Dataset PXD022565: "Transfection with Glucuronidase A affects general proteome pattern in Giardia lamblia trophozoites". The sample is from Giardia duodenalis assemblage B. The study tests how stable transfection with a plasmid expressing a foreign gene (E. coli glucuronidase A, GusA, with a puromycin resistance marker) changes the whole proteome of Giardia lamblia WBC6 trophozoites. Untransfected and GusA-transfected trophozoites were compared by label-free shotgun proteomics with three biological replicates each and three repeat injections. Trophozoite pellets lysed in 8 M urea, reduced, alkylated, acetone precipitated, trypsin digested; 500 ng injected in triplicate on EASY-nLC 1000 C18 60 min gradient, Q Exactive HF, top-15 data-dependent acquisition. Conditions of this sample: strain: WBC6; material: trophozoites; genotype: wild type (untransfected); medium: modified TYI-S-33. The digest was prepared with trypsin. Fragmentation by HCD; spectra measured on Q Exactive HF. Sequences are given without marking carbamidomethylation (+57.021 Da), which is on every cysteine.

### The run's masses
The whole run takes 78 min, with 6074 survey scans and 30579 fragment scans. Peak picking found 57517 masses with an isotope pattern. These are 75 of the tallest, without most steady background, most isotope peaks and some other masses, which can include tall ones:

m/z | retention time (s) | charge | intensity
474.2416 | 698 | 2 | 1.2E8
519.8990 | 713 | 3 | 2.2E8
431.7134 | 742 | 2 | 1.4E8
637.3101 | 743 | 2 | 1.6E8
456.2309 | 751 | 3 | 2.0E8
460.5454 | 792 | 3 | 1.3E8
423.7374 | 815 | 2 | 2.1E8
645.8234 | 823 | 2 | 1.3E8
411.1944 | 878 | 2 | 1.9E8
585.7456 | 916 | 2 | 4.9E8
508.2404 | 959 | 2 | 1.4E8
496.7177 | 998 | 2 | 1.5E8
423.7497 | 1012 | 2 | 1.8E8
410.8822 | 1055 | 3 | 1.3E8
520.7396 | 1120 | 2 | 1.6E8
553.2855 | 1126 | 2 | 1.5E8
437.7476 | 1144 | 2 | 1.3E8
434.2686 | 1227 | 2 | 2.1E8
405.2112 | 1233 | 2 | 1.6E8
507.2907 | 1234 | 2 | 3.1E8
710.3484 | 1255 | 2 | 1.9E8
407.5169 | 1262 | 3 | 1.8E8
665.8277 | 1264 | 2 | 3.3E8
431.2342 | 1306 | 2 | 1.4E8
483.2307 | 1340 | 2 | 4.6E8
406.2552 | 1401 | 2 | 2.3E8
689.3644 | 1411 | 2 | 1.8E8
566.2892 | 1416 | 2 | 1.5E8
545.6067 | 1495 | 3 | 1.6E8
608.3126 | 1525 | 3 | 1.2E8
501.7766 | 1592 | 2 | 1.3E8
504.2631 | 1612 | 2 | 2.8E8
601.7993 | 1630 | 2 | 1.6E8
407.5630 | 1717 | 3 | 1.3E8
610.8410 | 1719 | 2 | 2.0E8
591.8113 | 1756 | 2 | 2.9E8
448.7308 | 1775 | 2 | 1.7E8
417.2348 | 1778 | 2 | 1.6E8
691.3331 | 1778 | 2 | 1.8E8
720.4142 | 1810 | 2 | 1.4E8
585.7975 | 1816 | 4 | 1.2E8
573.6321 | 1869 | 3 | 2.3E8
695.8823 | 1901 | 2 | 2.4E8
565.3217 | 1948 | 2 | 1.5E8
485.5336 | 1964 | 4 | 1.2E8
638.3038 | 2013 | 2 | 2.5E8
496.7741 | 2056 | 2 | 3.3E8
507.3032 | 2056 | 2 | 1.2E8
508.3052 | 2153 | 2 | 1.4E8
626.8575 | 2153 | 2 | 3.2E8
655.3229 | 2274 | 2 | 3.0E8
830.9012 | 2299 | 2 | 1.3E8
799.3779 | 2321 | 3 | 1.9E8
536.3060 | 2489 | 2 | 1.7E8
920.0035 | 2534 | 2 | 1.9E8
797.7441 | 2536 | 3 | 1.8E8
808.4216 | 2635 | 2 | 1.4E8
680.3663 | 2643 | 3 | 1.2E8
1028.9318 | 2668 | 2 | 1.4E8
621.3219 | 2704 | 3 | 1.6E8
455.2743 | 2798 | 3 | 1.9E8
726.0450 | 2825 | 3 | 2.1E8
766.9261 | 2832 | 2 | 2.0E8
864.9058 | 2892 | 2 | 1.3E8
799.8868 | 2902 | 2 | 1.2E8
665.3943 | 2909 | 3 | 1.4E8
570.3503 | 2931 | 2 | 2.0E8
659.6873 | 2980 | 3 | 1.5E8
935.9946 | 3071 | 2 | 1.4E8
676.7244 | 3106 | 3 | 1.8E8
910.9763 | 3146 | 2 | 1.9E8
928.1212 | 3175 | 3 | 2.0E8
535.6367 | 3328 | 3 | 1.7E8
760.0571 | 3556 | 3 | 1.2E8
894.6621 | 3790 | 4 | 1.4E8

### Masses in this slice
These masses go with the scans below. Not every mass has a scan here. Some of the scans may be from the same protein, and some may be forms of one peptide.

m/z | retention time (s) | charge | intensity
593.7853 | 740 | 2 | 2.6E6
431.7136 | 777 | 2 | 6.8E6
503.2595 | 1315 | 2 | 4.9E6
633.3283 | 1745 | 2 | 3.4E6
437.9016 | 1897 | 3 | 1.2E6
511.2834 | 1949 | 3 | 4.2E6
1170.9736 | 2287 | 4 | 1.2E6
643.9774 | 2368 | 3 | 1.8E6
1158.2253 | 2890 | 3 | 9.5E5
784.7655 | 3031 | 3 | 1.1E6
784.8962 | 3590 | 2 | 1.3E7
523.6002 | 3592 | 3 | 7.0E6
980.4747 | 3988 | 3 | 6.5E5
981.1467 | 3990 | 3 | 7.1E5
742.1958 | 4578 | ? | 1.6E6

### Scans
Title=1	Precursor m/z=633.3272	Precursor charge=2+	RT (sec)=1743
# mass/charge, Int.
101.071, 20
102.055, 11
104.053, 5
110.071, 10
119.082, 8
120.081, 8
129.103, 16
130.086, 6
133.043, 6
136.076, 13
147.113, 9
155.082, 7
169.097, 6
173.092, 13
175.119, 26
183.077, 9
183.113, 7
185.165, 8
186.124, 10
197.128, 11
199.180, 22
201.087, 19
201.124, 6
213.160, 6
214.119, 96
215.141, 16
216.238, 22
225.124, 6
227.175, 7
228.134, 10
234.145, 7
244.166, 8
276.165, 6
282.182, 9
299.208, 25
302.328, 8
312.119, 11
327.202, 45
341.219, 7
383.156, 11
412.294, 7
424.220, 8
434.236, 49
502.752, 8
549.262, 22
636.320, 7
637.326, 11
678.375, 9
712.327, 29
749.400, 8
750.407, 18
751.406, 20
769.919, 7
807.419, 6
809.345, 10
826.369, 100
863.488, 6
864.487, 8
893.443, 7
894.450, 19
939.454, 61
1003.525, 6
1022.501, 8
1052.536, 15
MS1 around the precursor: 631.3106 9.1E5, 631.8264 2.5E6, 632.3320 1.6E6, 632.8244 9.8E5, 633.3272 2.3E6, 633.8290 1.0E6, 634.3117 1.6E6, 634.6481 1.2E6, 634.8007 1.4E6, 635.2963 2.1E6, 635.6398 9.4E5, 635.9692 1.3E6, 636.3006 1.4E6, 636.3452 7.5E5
Peptide matches:
1) GGVLINYDGTTR - 99%
Fragment matches: 175.119 [y1] | 276.165 [y2] | 434.236 [y4] | 549.262 [y5] | 712.327 [y6] | 826.369 [y7] | 939.454 [y8] | 1052.536 [y9] | 214.119 [b3] | 327.202 [b4] | 809.345 [y7-NH3] | 186.124 [a3] | 299.208 [a4] | 185.165 [int(VL-CO)] | 199.180 [int(LI-CO)] | 213.160 [int(VL)] | 227.175 [int(LI)] | 228.134 [int(IN)] | 341.219 [int(LIN)] | 136.076 [imm(Y)]

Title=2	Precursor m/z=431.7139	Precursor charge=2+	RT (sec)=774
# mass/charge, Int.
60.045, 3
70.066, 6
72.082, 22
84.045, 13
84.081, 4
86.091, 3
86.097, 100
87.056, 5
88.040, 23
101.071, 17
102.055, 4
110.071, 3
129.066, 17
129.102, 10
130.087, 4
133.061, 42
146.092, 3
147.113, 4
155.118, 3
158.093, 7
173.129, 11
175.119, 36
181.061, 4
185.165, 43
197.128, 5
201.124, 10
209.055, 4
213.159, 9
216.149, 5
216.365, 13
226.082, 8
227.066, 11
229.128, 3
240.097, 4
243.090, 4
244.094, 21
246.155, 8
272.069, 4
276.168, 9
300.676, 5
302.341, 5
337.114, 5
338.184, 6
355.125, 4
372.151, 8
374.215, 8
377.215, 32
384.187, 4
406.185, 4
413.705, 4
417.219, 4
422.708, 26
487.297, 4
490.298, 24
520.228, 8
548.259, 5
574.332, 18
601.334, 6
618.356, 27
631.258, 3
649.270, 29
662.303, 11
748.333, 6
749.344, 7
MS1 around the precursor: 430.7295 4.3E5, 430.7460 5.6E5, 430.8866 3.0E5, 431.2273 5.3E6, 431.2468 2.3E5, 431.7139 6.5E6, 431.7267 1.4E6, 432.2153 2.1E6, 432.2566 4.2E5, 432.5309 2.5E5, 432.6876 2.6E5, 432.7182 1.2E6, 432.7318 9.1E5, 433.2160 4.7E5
Peptide matches:
1) QCSLQAR - 99%
Fragment matches: 175.119 [y1] | 246.155 [y2] | 374.215 [y3] | 487.297 [y4] | 574.332 [y5] | 158.093 [y1-NH3] | 229.128 [y2-NH3] | 272.069 [b2-NH3] | 101.071 [a1] | 422.708 [precursor-H2O++] | 60.045 [imm(S)] | 84.045 [imm(Q-NH3)] | 86.097 [imm(L/I)]
Probably co-isolated: DQQITTR (2+), giving 244.094 [b2] | 276.168 [y2] | 372.151 [b3] | 377.215 [y3] | 490.298 [y4] | 618.356 [y5]

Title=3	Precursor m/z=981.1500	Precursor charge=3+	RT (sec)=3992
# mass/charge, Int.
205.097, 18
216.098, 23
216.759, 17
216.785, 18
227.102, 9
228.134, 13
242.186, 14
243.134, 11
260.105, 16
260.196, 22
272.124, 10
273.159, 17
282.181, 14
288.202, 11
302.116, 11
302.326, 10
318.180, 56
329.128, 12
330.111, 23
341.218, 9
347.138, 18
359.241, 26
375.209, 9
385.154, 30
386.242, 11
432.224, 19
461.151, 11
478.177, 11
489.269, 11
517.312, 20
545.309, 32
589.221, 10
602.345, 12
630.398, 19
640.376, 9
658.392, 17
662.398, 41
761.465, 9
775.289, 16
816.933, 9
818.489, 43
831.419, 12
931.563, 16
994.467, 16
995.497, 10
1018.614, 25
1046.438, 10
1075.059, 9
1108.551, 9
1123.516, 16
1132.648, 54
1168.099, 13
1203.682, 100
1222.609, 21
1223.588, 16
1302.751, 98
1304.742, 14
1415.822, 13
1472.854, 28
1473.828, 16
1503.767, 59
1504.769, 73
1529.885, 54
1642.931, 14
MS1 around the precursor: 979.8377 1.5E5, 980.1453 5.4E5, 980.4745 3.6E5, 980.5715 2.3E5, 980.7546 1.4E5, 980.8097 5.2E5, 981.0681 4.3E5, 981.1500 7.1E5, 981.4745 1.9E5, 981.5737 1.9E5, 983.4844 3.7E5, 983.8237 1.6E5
Peptide matches:
1) QSMMQWAEAMLKPALVEYNDINDIK isolated at M+3 - 90%
Fragment matches: 260.196 [y2] | 489.269 [y4] | 602.345 [y5] | 831.419 [y7] | 994.467 [y8] | 1123.516 [y9] | 1222.609 [y10] | 1503.767 [y13] | 216.098 [b2] | 347.138 [b3] | 478.177 [b4] | 242.186 [y2-H2O] | 329.128 [b3-H2O] | 330.111 [b3-NH3] | 461.151 [b4-NH3] | 589.221 [b5-NH3] | 775.289 [b6-NH3] | 272.124 [int(AEA)] | 282.181 [int(PAL)] | 1504.769 [y13 isotope]

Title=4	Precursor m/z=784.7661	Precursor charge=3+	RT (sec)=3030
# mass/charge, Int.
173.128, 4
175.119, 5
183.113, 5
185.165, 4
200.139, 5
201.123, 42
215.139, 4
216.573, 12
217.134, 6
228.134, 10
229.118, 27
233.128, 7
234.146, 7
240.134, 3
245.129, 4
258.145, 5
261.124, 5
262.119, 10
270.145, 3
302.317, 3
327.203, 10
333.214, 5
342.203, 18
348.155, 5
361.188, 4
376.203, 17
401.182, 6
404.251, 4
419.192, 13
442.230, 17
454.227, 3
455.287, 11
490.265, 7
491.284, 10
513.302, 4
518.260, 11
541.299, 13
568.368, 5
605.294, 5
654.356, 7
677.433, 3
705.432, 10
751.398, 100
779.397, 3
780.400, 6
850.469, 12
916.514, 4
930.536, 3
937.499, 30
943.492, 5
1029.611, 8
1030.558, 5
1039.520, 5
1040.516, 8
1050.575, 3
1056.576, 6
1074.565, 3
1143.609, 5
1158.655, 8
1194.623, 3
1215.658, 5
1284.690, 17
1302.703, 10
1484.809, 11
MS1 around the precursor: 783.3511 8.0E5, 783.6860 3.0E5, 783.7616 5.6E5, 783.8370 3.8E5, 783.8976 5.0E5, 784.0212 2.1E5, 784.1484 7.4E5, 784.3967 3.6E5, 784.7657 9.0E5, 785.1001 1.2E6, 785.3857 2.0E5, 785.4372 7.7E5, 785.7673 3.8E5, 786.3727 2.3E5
Peptide matches:
1) DIILLHPGGIEGSLSVPYSAVSK - 99%
Fragment matches: 234.146 [y2] | 333.214 [y3] | 404.251 [y4] | 491.284 [y5] | 654.356 [y6] | 751.398 [y7] | 376.203 [y7++] | 850.469 [y8] | 937.499 [y9] | 1050.575 [y10] | 1194.623 [y12] | 229.118 [b2] | 342.203 [b3] | 455.287 [b4] | 568.368 [b5] | 705.432 [b6] | 916.514 [b9] | 1029.611 [b10] | 1158.655 [b11] | 1215.658 [b12] | 1302.703 [b13] | 1284.690 [b13-H2O] | 1484.809 [b15-H2O] | 201.123 [a2] | 677.433 [a6] | 228.134 [int(GGI)] | 233.128 [int(PY-CO)] | 240.134 [int(GSL-H2O)] | 258.145 [int(GSL)] | 261.124 [int(PY)] | 348.155 [int(PYS)] | 419.192 [int(PYSA)] | 454.227 [int(PGGIE)] | 518.260 [int(PYSAV)] | 605.294 [int(PYSAVS)]

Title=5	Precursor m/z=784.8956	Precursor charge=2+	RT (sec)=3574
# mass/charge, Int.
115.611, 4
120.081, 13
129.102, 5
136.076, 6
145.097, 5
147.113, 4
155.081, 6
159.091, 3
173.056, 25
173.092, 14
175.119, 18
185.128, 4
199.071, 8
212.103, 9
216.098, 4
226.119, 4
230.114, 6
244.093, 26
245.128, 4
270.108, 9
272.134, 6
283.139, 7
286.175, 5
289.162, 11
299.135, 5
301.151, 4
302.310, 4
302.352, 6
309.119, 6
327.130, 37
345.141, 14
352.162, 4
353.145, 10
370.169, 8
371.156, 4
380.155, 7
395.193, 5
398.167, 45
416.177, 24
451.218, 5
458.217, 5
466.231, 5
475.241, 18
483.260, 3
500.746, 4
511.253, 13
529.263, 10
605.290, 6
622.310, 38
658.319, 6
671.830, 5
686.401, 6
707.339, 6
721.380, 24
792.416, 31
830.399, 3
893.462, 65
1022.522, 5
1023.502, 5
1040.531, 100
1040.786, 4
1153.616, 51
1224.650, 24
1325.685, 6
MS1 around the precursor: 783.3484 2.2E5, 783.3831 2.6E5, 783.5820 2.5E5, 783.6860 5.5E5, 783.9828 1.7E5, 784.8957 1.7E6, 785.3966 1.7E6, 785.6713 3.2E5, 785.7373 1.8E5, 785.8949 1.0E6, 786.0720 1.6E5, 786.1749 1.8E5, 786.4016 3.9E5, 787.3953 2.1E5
Peptide matches:
1) DGATALFTAVFWNR - 99%
Fragment matches: 175.119 [y1] | 289.162 [y2] | 475.241 [y3] | 622.310 [y4] | 721.380 [y5] | 792.416 [y6] | 893.462 [y7] | 1040.531 [y8] | 1153.616 [y9] | 1224.650 [y10] | 173.056 [b2] | 244.093 [b3] | 345.141 [b4] | 416.177 [b5] | 529.263 [b6] | 272.134 [y2-NH3] | 458.217 [y3-NH3] | 1022.522 [y8-H2O] | 1023.502 [y8-NH3] | 327.130 [b4-H2O] | 398.167 [b5-H2O] | 511.253 [b6-H2O] | 658.319 [b7-H2O] | 830.399 [b9-H2O] | 216.098 [a3] | 145.097 [int(AT-CO)] | 155.081 [int(AT-H2O)] | 173.092 [int(AT)] | 185.128 [int(AL)] | 212.103 [int(GAT-H2O)] | 230.114 [int(GAT)] | 286.175 [int(TAL)] | 301.151 [int(GATA)] | 120.081 [imm(F)] | 159.091 [imm(W)]

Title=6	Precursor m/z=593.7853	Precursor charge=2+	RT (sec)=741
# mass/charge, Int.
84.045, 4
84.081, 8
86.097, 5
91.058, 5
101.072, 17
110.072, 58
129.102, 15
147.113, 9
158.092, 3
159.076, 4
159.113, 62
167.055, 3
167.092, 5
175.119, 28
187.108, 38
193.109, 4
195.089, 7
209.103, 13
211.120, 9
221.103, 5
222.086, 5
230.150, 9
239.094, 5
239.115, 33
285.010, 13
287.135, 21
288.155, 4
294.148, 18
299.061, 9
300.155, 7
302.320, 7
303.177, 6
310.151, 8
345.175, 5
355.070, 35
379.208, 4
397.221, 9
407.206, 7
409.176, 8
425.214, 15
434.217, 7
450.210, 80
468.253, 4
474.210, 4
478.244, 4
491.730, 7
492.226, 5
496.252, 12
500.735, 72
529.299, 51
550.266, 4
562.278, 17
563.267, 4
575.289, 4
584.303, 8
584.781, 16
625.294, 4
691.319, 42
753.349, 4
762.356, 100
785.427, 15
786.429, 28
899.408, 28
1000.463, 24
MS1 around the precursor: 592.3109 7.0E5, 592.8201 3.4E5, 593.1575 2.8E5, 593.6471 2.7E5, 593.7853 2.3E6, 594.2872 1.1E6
Peptide matches:
1) SVTHAEQMQR - 99%
Fragment matches: 175.119 [y1] | 303.177 [y2] | 434.217 [y3] | 562.278 [y4] | 691.319 [y5] | 762.356 [y6] | 899.408 [y7] | 450.210 [y7++] | 1000.463 [y8] | 500.735 [y8++] | 550.266 [y9++] | 187.108 [b2] | 288.155 [b3] | 425.214 [b4] | 496.252 [b5] | 625.294 [b6] | 753.349 [b7] | 158.092 [y1-NH3] | 491.730 [y8-H2O++] | 492.226 [y8-NH3++] | 407.206 [b4-H2O] | 478.244 [b5-H2O] | 159.113 [a2] | 397.221 [a4] | 468.253 [a5] | 584.781 [precursor-H2O++] | 209.103 [int(HA)] | 211.120 [int(TH-CO)] | 221.103 [int(TH-H2O)] | 239.115 [int(TH)] | 310.151 [int(THA)] | 84.045 [imm(E-H2O)] | 101.072 [imm(Q)] | 110.072 [imm(H)]

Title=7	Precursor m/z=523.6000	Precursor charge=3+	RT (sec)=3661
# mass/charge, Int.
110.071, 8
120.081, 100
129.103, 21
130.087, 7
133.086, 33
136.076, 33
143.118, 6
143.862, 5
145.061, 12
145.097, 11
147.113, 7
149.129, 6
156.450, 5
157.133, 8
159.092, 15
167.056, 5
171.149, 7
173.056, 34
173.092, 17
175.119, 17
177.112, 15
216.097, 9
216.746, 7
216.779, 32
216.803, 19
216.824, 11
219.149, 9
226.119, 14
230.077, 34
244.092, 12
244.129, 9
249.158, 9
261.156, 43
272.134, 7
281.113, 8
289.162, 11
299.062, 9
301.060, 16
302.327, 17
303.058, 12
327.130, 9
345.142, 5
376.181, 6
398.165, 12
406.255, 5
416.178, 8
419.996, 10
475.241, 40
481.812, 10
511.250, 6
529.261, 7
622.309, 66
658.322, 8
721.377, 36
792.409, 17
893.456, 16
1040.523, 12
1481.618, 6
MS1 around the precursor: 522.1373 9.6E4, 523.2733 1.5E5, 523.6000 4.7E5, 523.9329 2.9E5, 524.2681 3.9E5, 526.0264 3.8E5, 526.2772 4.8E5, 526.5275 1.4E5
The same neutral mass as scan 5, in a different charge state. Shared peaks include that scan's y1, y2, y3, y4, y5, y6, y7 and y8.
Peptide matches:
1) DGATALFTAVFWNR - 99%
Fragment matches: 175.119 [y1] | 289.162 [y2] | 475.241 [y3] | 622.309 [y4] | 721.377 [y5] | 792.409 [y6] | 893.456 [y7] | 1040.523 [y8] | 173.056 [b2] | 244.092 [b3] | 345.142 [b4] | 416.178 [b5] | 529.261 [b6] | 272.134 [y2-NH3] | 327.130 [b4-H2O] | 398.165 [b5-H2O] | 511.250 [b6-H2O] | 658.322 [b7-H2O] | 145.061 [a2] | 216.097 [a3] | 145.097 [int(AT-CO)] | 173.092 [int(AT)] | 226.119 [int(ATA-H2O)] | 244.129 [int(ATA)] | 120.081 [imm(F)] | 159.092 [imm(W)]

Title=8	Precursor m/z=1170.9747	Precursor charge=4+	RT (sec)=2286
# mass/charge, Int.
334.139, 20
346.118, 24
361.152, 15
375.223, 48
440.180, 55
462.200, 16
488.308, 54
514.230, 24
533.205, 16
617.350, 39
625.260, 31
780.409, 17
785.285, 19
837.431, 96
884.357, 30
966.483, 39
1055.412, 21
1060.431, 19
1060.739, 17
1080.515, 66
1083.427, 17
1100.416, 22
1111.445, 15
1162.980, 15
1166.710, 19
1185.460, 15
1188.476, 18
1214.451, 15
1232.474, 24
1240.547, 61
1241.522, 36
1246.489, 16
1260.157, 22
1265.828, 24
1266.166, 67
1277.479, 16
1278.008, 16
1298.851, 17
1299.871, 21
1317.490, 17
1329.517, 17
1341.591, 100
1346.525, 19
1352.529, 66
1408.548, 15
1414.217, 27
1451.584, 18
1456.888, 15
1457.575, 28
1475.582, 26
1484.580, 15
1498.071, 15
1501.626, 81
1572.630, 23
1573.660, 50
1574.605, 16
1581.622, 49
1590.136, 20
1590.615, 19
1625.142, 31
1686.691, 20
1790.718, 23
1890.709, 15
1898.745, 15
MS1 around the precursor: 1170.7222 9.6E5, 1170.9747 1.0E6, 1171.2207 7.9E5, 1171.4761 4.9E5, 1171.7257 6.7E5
Peptide matches: unidentified

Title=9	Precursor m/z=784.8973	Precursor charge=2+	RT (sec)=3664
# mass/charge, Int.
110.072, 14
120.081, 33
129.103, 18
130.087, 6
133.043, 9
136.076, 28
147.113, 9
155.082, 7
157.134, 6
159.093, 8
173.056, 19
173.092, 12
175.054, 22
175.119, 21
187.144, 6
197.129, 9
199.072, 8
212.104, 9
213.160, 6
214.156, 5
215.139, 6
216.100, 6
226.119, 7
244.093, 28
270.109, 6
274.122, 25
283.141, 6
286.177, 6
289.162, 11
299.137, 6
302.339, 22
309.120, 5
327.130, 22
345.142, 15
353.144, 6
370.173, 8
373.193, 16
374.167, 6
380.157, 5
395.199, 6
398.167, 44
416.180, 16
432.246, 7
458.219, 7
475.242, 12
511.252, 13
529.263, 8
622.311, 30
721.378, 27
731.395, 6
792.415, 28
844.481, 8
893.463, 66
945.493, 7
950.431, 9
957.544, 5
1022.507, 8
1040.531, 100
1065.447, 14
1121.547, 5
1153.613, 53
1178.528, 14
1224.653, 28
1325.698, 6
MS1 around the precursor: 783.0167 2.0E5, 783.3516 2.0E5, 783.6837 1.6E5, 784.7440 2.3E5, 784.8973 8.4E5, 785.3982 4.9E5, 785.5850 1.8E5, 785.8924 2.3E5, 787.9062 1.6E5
The same neutral mass as scan 7, in a different charge state and at about the same time. The peaks in common include that scan's y1, y2, y3, y4, y5, y6, y7 and y8.
Peptide matches:
1) DGATALFTAVFWNR - 99%
Fragment matches: 175.119 [y1] | 289.162 [y2] | 475.242 [y3] | 622.311 [y4] | 721.378 [y5] | 792.415 [y6] | 893.463 [y7] | 1040.531 [y8] | 1153.613 [y9] | 1224.653 [y10] | 1325.698 [y11] | 173.056 [b2] | 244.093 [b3] | 345.142 [b4] | 416.180 [b5] | 529.263 [b6] | 458.219 [y3-NH3] | 327.130 [b4-H2O] | 398.167 [b5-H2O] | 511.252 [b6-H2O] | 216.100 [a3] | 155.082 [int(AT-H2O)] | 173.092 [int(AT)] | 286.177 [int(TAL)] | 120.081 [imm(F)] | 159.093 [imm(W)]

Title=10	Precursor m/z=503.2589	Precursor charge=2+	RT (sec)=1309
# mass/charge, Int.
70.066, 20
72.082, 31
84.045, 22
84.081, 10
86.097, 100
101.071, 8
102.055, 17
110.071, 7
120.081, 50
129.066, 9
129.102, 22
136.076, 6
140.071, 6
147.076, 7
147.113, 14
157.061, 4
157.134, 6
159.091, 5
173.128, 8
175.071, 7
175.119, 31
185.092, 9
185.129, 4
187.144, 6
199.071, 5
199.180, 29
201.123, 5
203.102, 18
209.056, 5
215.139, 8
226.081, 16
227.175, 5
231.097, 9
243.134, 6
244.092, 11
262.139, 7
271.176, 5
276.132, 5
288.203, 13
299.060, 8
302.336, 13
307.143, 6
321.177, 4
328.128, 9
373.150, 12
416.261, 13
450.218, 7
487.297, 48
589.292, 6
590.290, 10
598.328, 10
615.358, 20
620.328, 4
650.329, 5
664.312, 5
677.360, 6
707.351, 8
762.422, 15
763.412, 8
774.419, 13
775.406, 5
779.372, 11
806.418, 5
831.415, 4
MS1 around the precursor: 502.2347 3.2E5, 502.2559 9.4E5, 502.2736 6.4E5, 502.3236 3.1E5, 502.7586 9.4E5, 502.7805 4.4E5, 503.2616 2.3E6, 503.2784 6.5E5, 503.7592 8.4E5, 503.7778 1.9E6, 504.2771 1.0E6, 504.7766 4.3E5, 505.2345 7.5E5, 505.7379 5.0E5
Peptide matches:
1) ENFQAQIR - 99%
Fragment matches: 175.119 [y1] | 288.203 [y2] | 416.261 [y3] | 487.297 [y4] | 615.358 [y5] | 762.422 [y6] | 244.092 [b2] | 271.176 [y2-NH3] | 598.328 [y5-NH3] | 226.081 [b2-H2O] | 373.150 [b3-H2O] | 102.055 [a1] | 276.132 [int(FQ)] | 84.045 [imm(E-H2O)] | 86.097 [imm(L/I)] | 101.071 [imm(Q)] | 120.081 [imm(F)]

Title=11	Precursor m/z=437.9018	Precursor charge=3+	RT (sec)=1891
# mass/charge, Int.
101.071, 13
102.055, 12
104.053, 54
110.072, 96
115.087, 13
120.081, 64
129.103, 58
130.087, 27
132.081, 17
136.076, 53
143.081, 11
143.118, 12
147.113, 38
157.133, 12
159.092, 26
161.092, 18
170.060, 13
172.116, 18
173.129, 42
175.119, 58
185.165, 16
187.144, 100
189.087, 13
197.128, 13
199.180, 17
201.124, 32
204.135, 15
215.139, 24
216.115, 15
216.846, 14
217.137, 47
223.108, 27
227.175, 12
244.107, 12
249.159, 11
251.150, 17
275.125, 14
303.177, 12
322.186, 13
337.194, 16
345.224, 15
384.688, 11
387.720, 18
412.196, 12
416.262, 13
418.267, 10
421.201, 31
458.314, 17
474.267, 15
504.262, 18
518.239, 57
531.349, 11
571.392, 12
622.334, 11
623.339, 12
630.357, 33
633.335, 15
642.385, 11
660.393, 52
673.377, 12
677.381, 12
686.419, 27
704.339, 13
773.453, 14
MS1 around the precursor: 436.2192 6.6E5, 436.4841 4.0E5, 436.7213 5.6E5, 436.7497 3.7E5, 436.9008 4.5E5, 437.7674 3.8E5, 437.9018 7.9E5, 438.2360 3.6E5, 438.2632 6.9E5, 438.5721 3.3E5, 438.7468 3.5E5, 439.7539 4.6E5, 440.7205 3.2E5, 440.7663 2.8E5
Peptide matches:
1) MLLLHSVPGCGK - 90%
Fragment matches: 147.113 [y1] | 204.135 [y2] | 518.239 [y5] | 704.339 [y7] | 421.201 [y8++] | 129.103 [y1-H2O] | 130.087 [y1-NH3] | 412.196 [y8-H2O++] | 677.381 [b6-H2O] | 217.137 [a2] | 104.053 [imm(M)] | 110.072 [imm(H)]

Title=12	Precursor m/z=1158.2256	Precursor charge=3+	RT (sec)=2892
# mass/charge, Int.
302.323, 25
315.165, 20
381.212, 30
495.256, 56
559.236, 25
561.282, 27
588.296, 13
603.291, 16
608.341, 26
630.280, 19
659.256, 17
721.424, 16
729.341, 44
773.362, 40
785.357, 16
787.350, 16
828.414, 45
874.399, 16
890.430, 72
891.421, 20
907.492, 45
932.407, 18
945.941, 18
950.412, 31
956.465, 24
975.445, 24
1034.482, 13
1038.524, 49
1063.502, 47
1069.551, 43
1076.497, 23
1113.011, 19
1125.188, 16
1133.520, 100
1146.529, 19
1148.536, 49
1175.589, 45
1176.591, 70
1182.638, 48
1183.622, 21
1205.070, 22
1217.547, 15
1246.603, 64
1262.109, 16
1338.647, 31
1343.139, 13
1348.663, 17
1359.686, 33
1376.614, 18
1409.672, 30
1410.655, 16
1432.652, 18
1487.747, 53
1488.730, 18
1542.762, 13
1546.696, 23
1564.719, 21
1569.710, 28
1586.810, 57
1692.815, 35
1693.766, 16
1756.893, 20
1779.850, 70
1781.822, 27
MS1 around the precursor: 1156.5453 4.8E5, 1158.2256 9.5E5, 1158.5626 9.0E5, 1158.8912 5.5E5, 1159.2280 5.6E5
Peptide matches:
1) VSGEGNDKYLIATSEQPLCAYHMGEIINFSK isolated at M+1 - 99%
Fragment matches: 381.212 [y3] | 495.256 [y4] | 608.341 [y5] | 721.424 [y6] | 907.492 [y8] | 1038.524 [y9] | 1175.589 [y10] | 588.296 [y10++] | 1338.647 [y11] | 1409.672 [y12] | 1569.710 [y13] | 785.357 [y13++] | 1779.850 [y15] | 890.430 [y15++] | 1113.011 [y19++] | 1148.536 [y20++] | 1205.070 [y21++] | 1343.139 [y23++] | 659.256 [b7] | 787.350 [b8] | 950.412 [b9] | 1063.502 [b10] | 1176.591 [b11] | 1348.663 [b13] | 1564.719 [b15] | 1692.815 [b16] | 1217.547 [b22++] | 1432.652 [b26++] | 945.941 [y16-NH3++] | 932.407 [b9-H2O]

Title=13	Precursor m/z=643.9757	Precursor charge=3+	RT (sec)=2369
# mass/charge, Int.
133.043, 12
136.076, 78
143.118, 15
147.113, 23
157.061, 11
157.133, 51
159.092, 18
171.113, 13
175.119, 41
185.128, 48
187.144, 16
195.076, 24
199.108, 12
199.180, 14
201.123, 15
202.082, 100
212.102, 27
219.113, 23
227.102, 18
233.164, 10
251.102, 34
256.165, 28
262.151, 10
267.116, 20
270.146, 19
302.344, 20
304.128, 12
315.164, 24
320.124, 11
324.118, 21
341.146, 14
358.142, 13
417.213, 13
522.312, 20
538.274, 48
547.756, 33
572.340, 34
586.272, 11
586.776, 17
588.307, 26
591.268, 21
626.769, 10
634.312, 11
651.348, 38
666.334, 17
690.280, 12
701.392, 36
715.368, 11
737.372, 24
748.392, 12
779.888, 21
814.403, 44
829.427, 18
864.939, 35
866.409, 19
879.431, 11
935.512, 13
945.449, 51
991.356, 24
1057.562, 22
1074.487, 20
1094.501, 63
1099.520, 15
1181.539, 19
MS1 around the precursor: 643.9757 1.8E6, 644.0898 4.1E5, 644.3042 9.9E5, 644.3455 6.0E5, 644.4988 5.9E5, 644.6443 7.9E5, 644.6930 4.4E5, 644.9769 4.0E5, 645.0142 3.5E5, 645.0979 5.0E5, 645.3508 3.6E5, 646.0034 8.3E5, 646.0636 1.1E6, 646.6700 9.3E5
Peptide matches:
1) SNLFSSLSPMEAQPHER - 99%
Fragment matches: 175.119 [y1] | 538.274 [y4] | 666.334 [y5] | 737.372 [y6] | 866.409 [y7] | 1094.501 [y9] | 547.756 [y9++] | 1181.539 [y10] | 591.268 [y10++] | 202.082 [b2] | 315.164 [b3] | 358.142 [int(PME)]

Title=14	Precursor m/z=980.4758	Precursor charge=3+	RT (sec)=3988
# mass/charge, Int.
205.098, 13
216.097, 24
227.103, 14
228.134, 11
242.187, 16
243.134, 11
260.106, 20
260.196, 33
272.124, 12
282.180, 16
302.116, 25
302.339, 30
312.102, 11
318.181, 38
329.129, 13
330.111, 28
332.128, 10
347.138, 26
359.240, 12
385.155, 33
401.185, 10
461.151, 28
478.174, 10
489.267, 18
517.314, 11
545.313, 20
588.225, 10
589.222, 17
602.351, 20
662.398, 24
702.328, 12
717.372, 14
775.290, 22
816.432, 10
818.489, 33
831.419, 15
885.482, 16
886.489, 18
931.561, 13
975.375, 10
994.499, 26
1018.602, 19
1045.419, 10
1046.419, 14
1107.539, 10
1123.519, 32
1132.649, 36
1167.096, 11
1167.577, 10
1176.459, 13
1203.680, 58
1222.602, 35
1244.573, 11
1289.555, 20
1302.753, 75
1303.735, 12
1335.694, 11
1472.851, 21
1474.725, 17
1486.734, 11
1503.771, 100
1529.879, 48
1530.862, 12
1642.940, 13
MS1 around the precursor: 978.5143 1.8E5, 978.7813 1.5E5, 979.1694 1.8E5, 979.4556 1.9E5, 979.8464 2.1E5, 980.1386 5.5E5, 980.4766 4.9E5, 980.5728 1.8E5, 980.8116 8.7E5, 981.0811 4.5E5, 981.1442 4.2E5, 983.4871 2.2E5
Peptide matches:
1) QSMMQWAEAMLKPALVEYNDINDIK isolated at M+1 - 99%
Fragment matches: 260.196 [y2] | 489.267 [y4] | 602.351 [y5] | 717.372 [y6] | 831.419 [y7] | 994.499 [y8] | 1123.519 [y9] | 1222.602 [y10] | 1335.694 [y11] | 1503.771 [y13] | 816.432 [y14++] | 1167.096 [y20++] | 216.097 [b2] | 347.138 [b3] | 478.174 [b4] | 242.187 [y2-H2O] | 1486.734 [y13-NH3] | 329.129 [b3-H2O] | 330.111 [b3-NH3] | 461.151 [b4-NH3] | 588.225 [b5-H2O] | 775.290 [b6-NH3] | 975.375 [b8-NH3] | 1045.419 [b9-H2O] | 1046.419 [b9-NH3] | 1176.459 [b10-H2O] | 1289.555 [b11-H2O] | 228.134 [int(IN)] | 260.106 [int(MQ)] | 272.124 [int(AEA)] | 282.180 [int(PAL)] | 332.128 [int(EAM)]

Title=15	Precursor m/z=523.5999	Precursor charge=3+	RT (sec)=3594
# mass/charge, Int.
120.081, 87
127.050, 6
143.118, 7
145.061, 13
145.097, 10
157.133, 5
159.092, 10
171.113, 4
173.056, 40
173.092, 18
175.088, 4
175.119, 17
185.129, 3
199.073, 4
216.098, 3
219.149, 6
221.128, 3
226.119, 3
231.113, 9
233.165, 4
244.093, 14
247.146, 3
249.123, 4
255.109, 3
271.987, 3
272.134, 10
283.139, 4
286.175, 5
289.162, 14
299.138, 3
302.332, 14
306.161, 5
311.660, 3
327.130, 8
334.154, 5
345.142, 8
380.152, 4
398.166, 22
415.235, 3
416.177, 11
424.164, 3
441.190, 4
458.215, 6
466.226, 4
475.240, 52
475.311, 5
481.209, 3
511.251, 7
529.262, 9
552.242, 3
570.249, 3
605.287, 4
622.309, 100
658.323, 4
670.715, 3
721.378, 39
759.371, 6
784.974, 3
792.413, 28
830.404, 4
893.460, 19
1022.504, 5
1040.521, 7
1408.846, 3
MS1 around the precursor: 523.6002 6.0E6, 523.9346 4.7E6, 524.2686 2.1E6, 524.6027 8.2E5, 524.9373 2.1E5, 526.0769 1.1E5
The same precursor as scan 7. Shared peaks include that scan's y1, y2, y3, y4, y5, y6, y7 and y8.
Peptide matches:
1) DGATALFTAVFWNR - 99%
Fragment matches: 175.119 [y1] | 289.162 [y2] | 475.240 [y3] | 622.309 [y4] | 311.660 [y4++] | 721.378 [y5] | 792.413 [y6] | 893.460 [y7] | 1040.521 [y8] | 173.056 [b2] | 244.093 [b3] | 345.142 [b4] | 416.177 [b5] | 529.262 [b6] | 272.134 [y2-NH3] | 458.215 [y3-NH3] | 605.287 [y4-NH3] | 327.130 [b4-H2O] | 398.166 [b5-H2O] | 511.251 [b6-H2O] | 658.323 [b7-H2O] | 759.371 [b8-H2O] | 830.404 [b9-H2O] | 145.061 [a2] | 216.098 [a3] | 143.118 [int(AV-CO)] | 145.097 [int(AT-CO)] | 157.133 [int(AL-CO)] | 171.113 [int(AV)] | 173.092 [int(AT)] | 185.129 [int(AL)] | 219.149 [int(VF-CO)] | 221.128 [int(FT-CO)] | 231.113 [int(FT-H2O)] | 247.146 [int(VF)] | 249.123 [int(FT)] | 286.175 [int(TAL)] | 306.161 [int(FW-CO)] | 334.154 [int(FW)] | 120.081 [imm(F)] | 159.092 [imm(W)]

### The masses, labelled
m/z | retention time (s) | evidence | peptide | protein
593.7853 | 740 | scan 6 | SVTHAEQMQR | -
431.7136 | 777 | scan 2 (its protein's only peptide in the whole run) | QCSLQAR | peptidylprolyl isomerase (A0A132NW67) (rests on one peptide)
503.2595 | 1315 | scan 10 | ENFQAQIR | -
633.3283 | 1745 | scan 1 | GGVLINYDGTTR | -
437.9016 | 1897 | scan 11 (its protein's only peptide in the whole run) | MLLLHSVPGCGK | Transitional endoplasmic reticulum ATPase (A0A132NV75) (rests on one peptide)
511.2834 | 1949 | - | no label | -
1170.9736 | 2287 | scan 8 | no label | -
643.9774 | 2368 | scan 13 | SNLFSSLSPMEAQPHER | -
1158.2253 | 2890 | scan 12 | VSGEGNDKYLIATSEQPLCAYHMGEIINFSK isolated at M+1 | -
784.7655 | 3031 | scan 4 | DIILLHPGGIEGSLSVPYSAVSK | -
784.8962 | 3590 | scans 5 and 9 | DGATALFTAVFWNR | -
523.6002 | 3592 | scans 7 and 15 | DGATALFTAVFWNR | -
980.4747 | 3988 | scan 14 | QSMMQWAEAMLKPALVEYNDINDIK isolated at M+1 | -
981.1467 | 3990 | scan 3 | QSMMQWAEAMLKPALVEYNDINDIK isolated at M+3 | -
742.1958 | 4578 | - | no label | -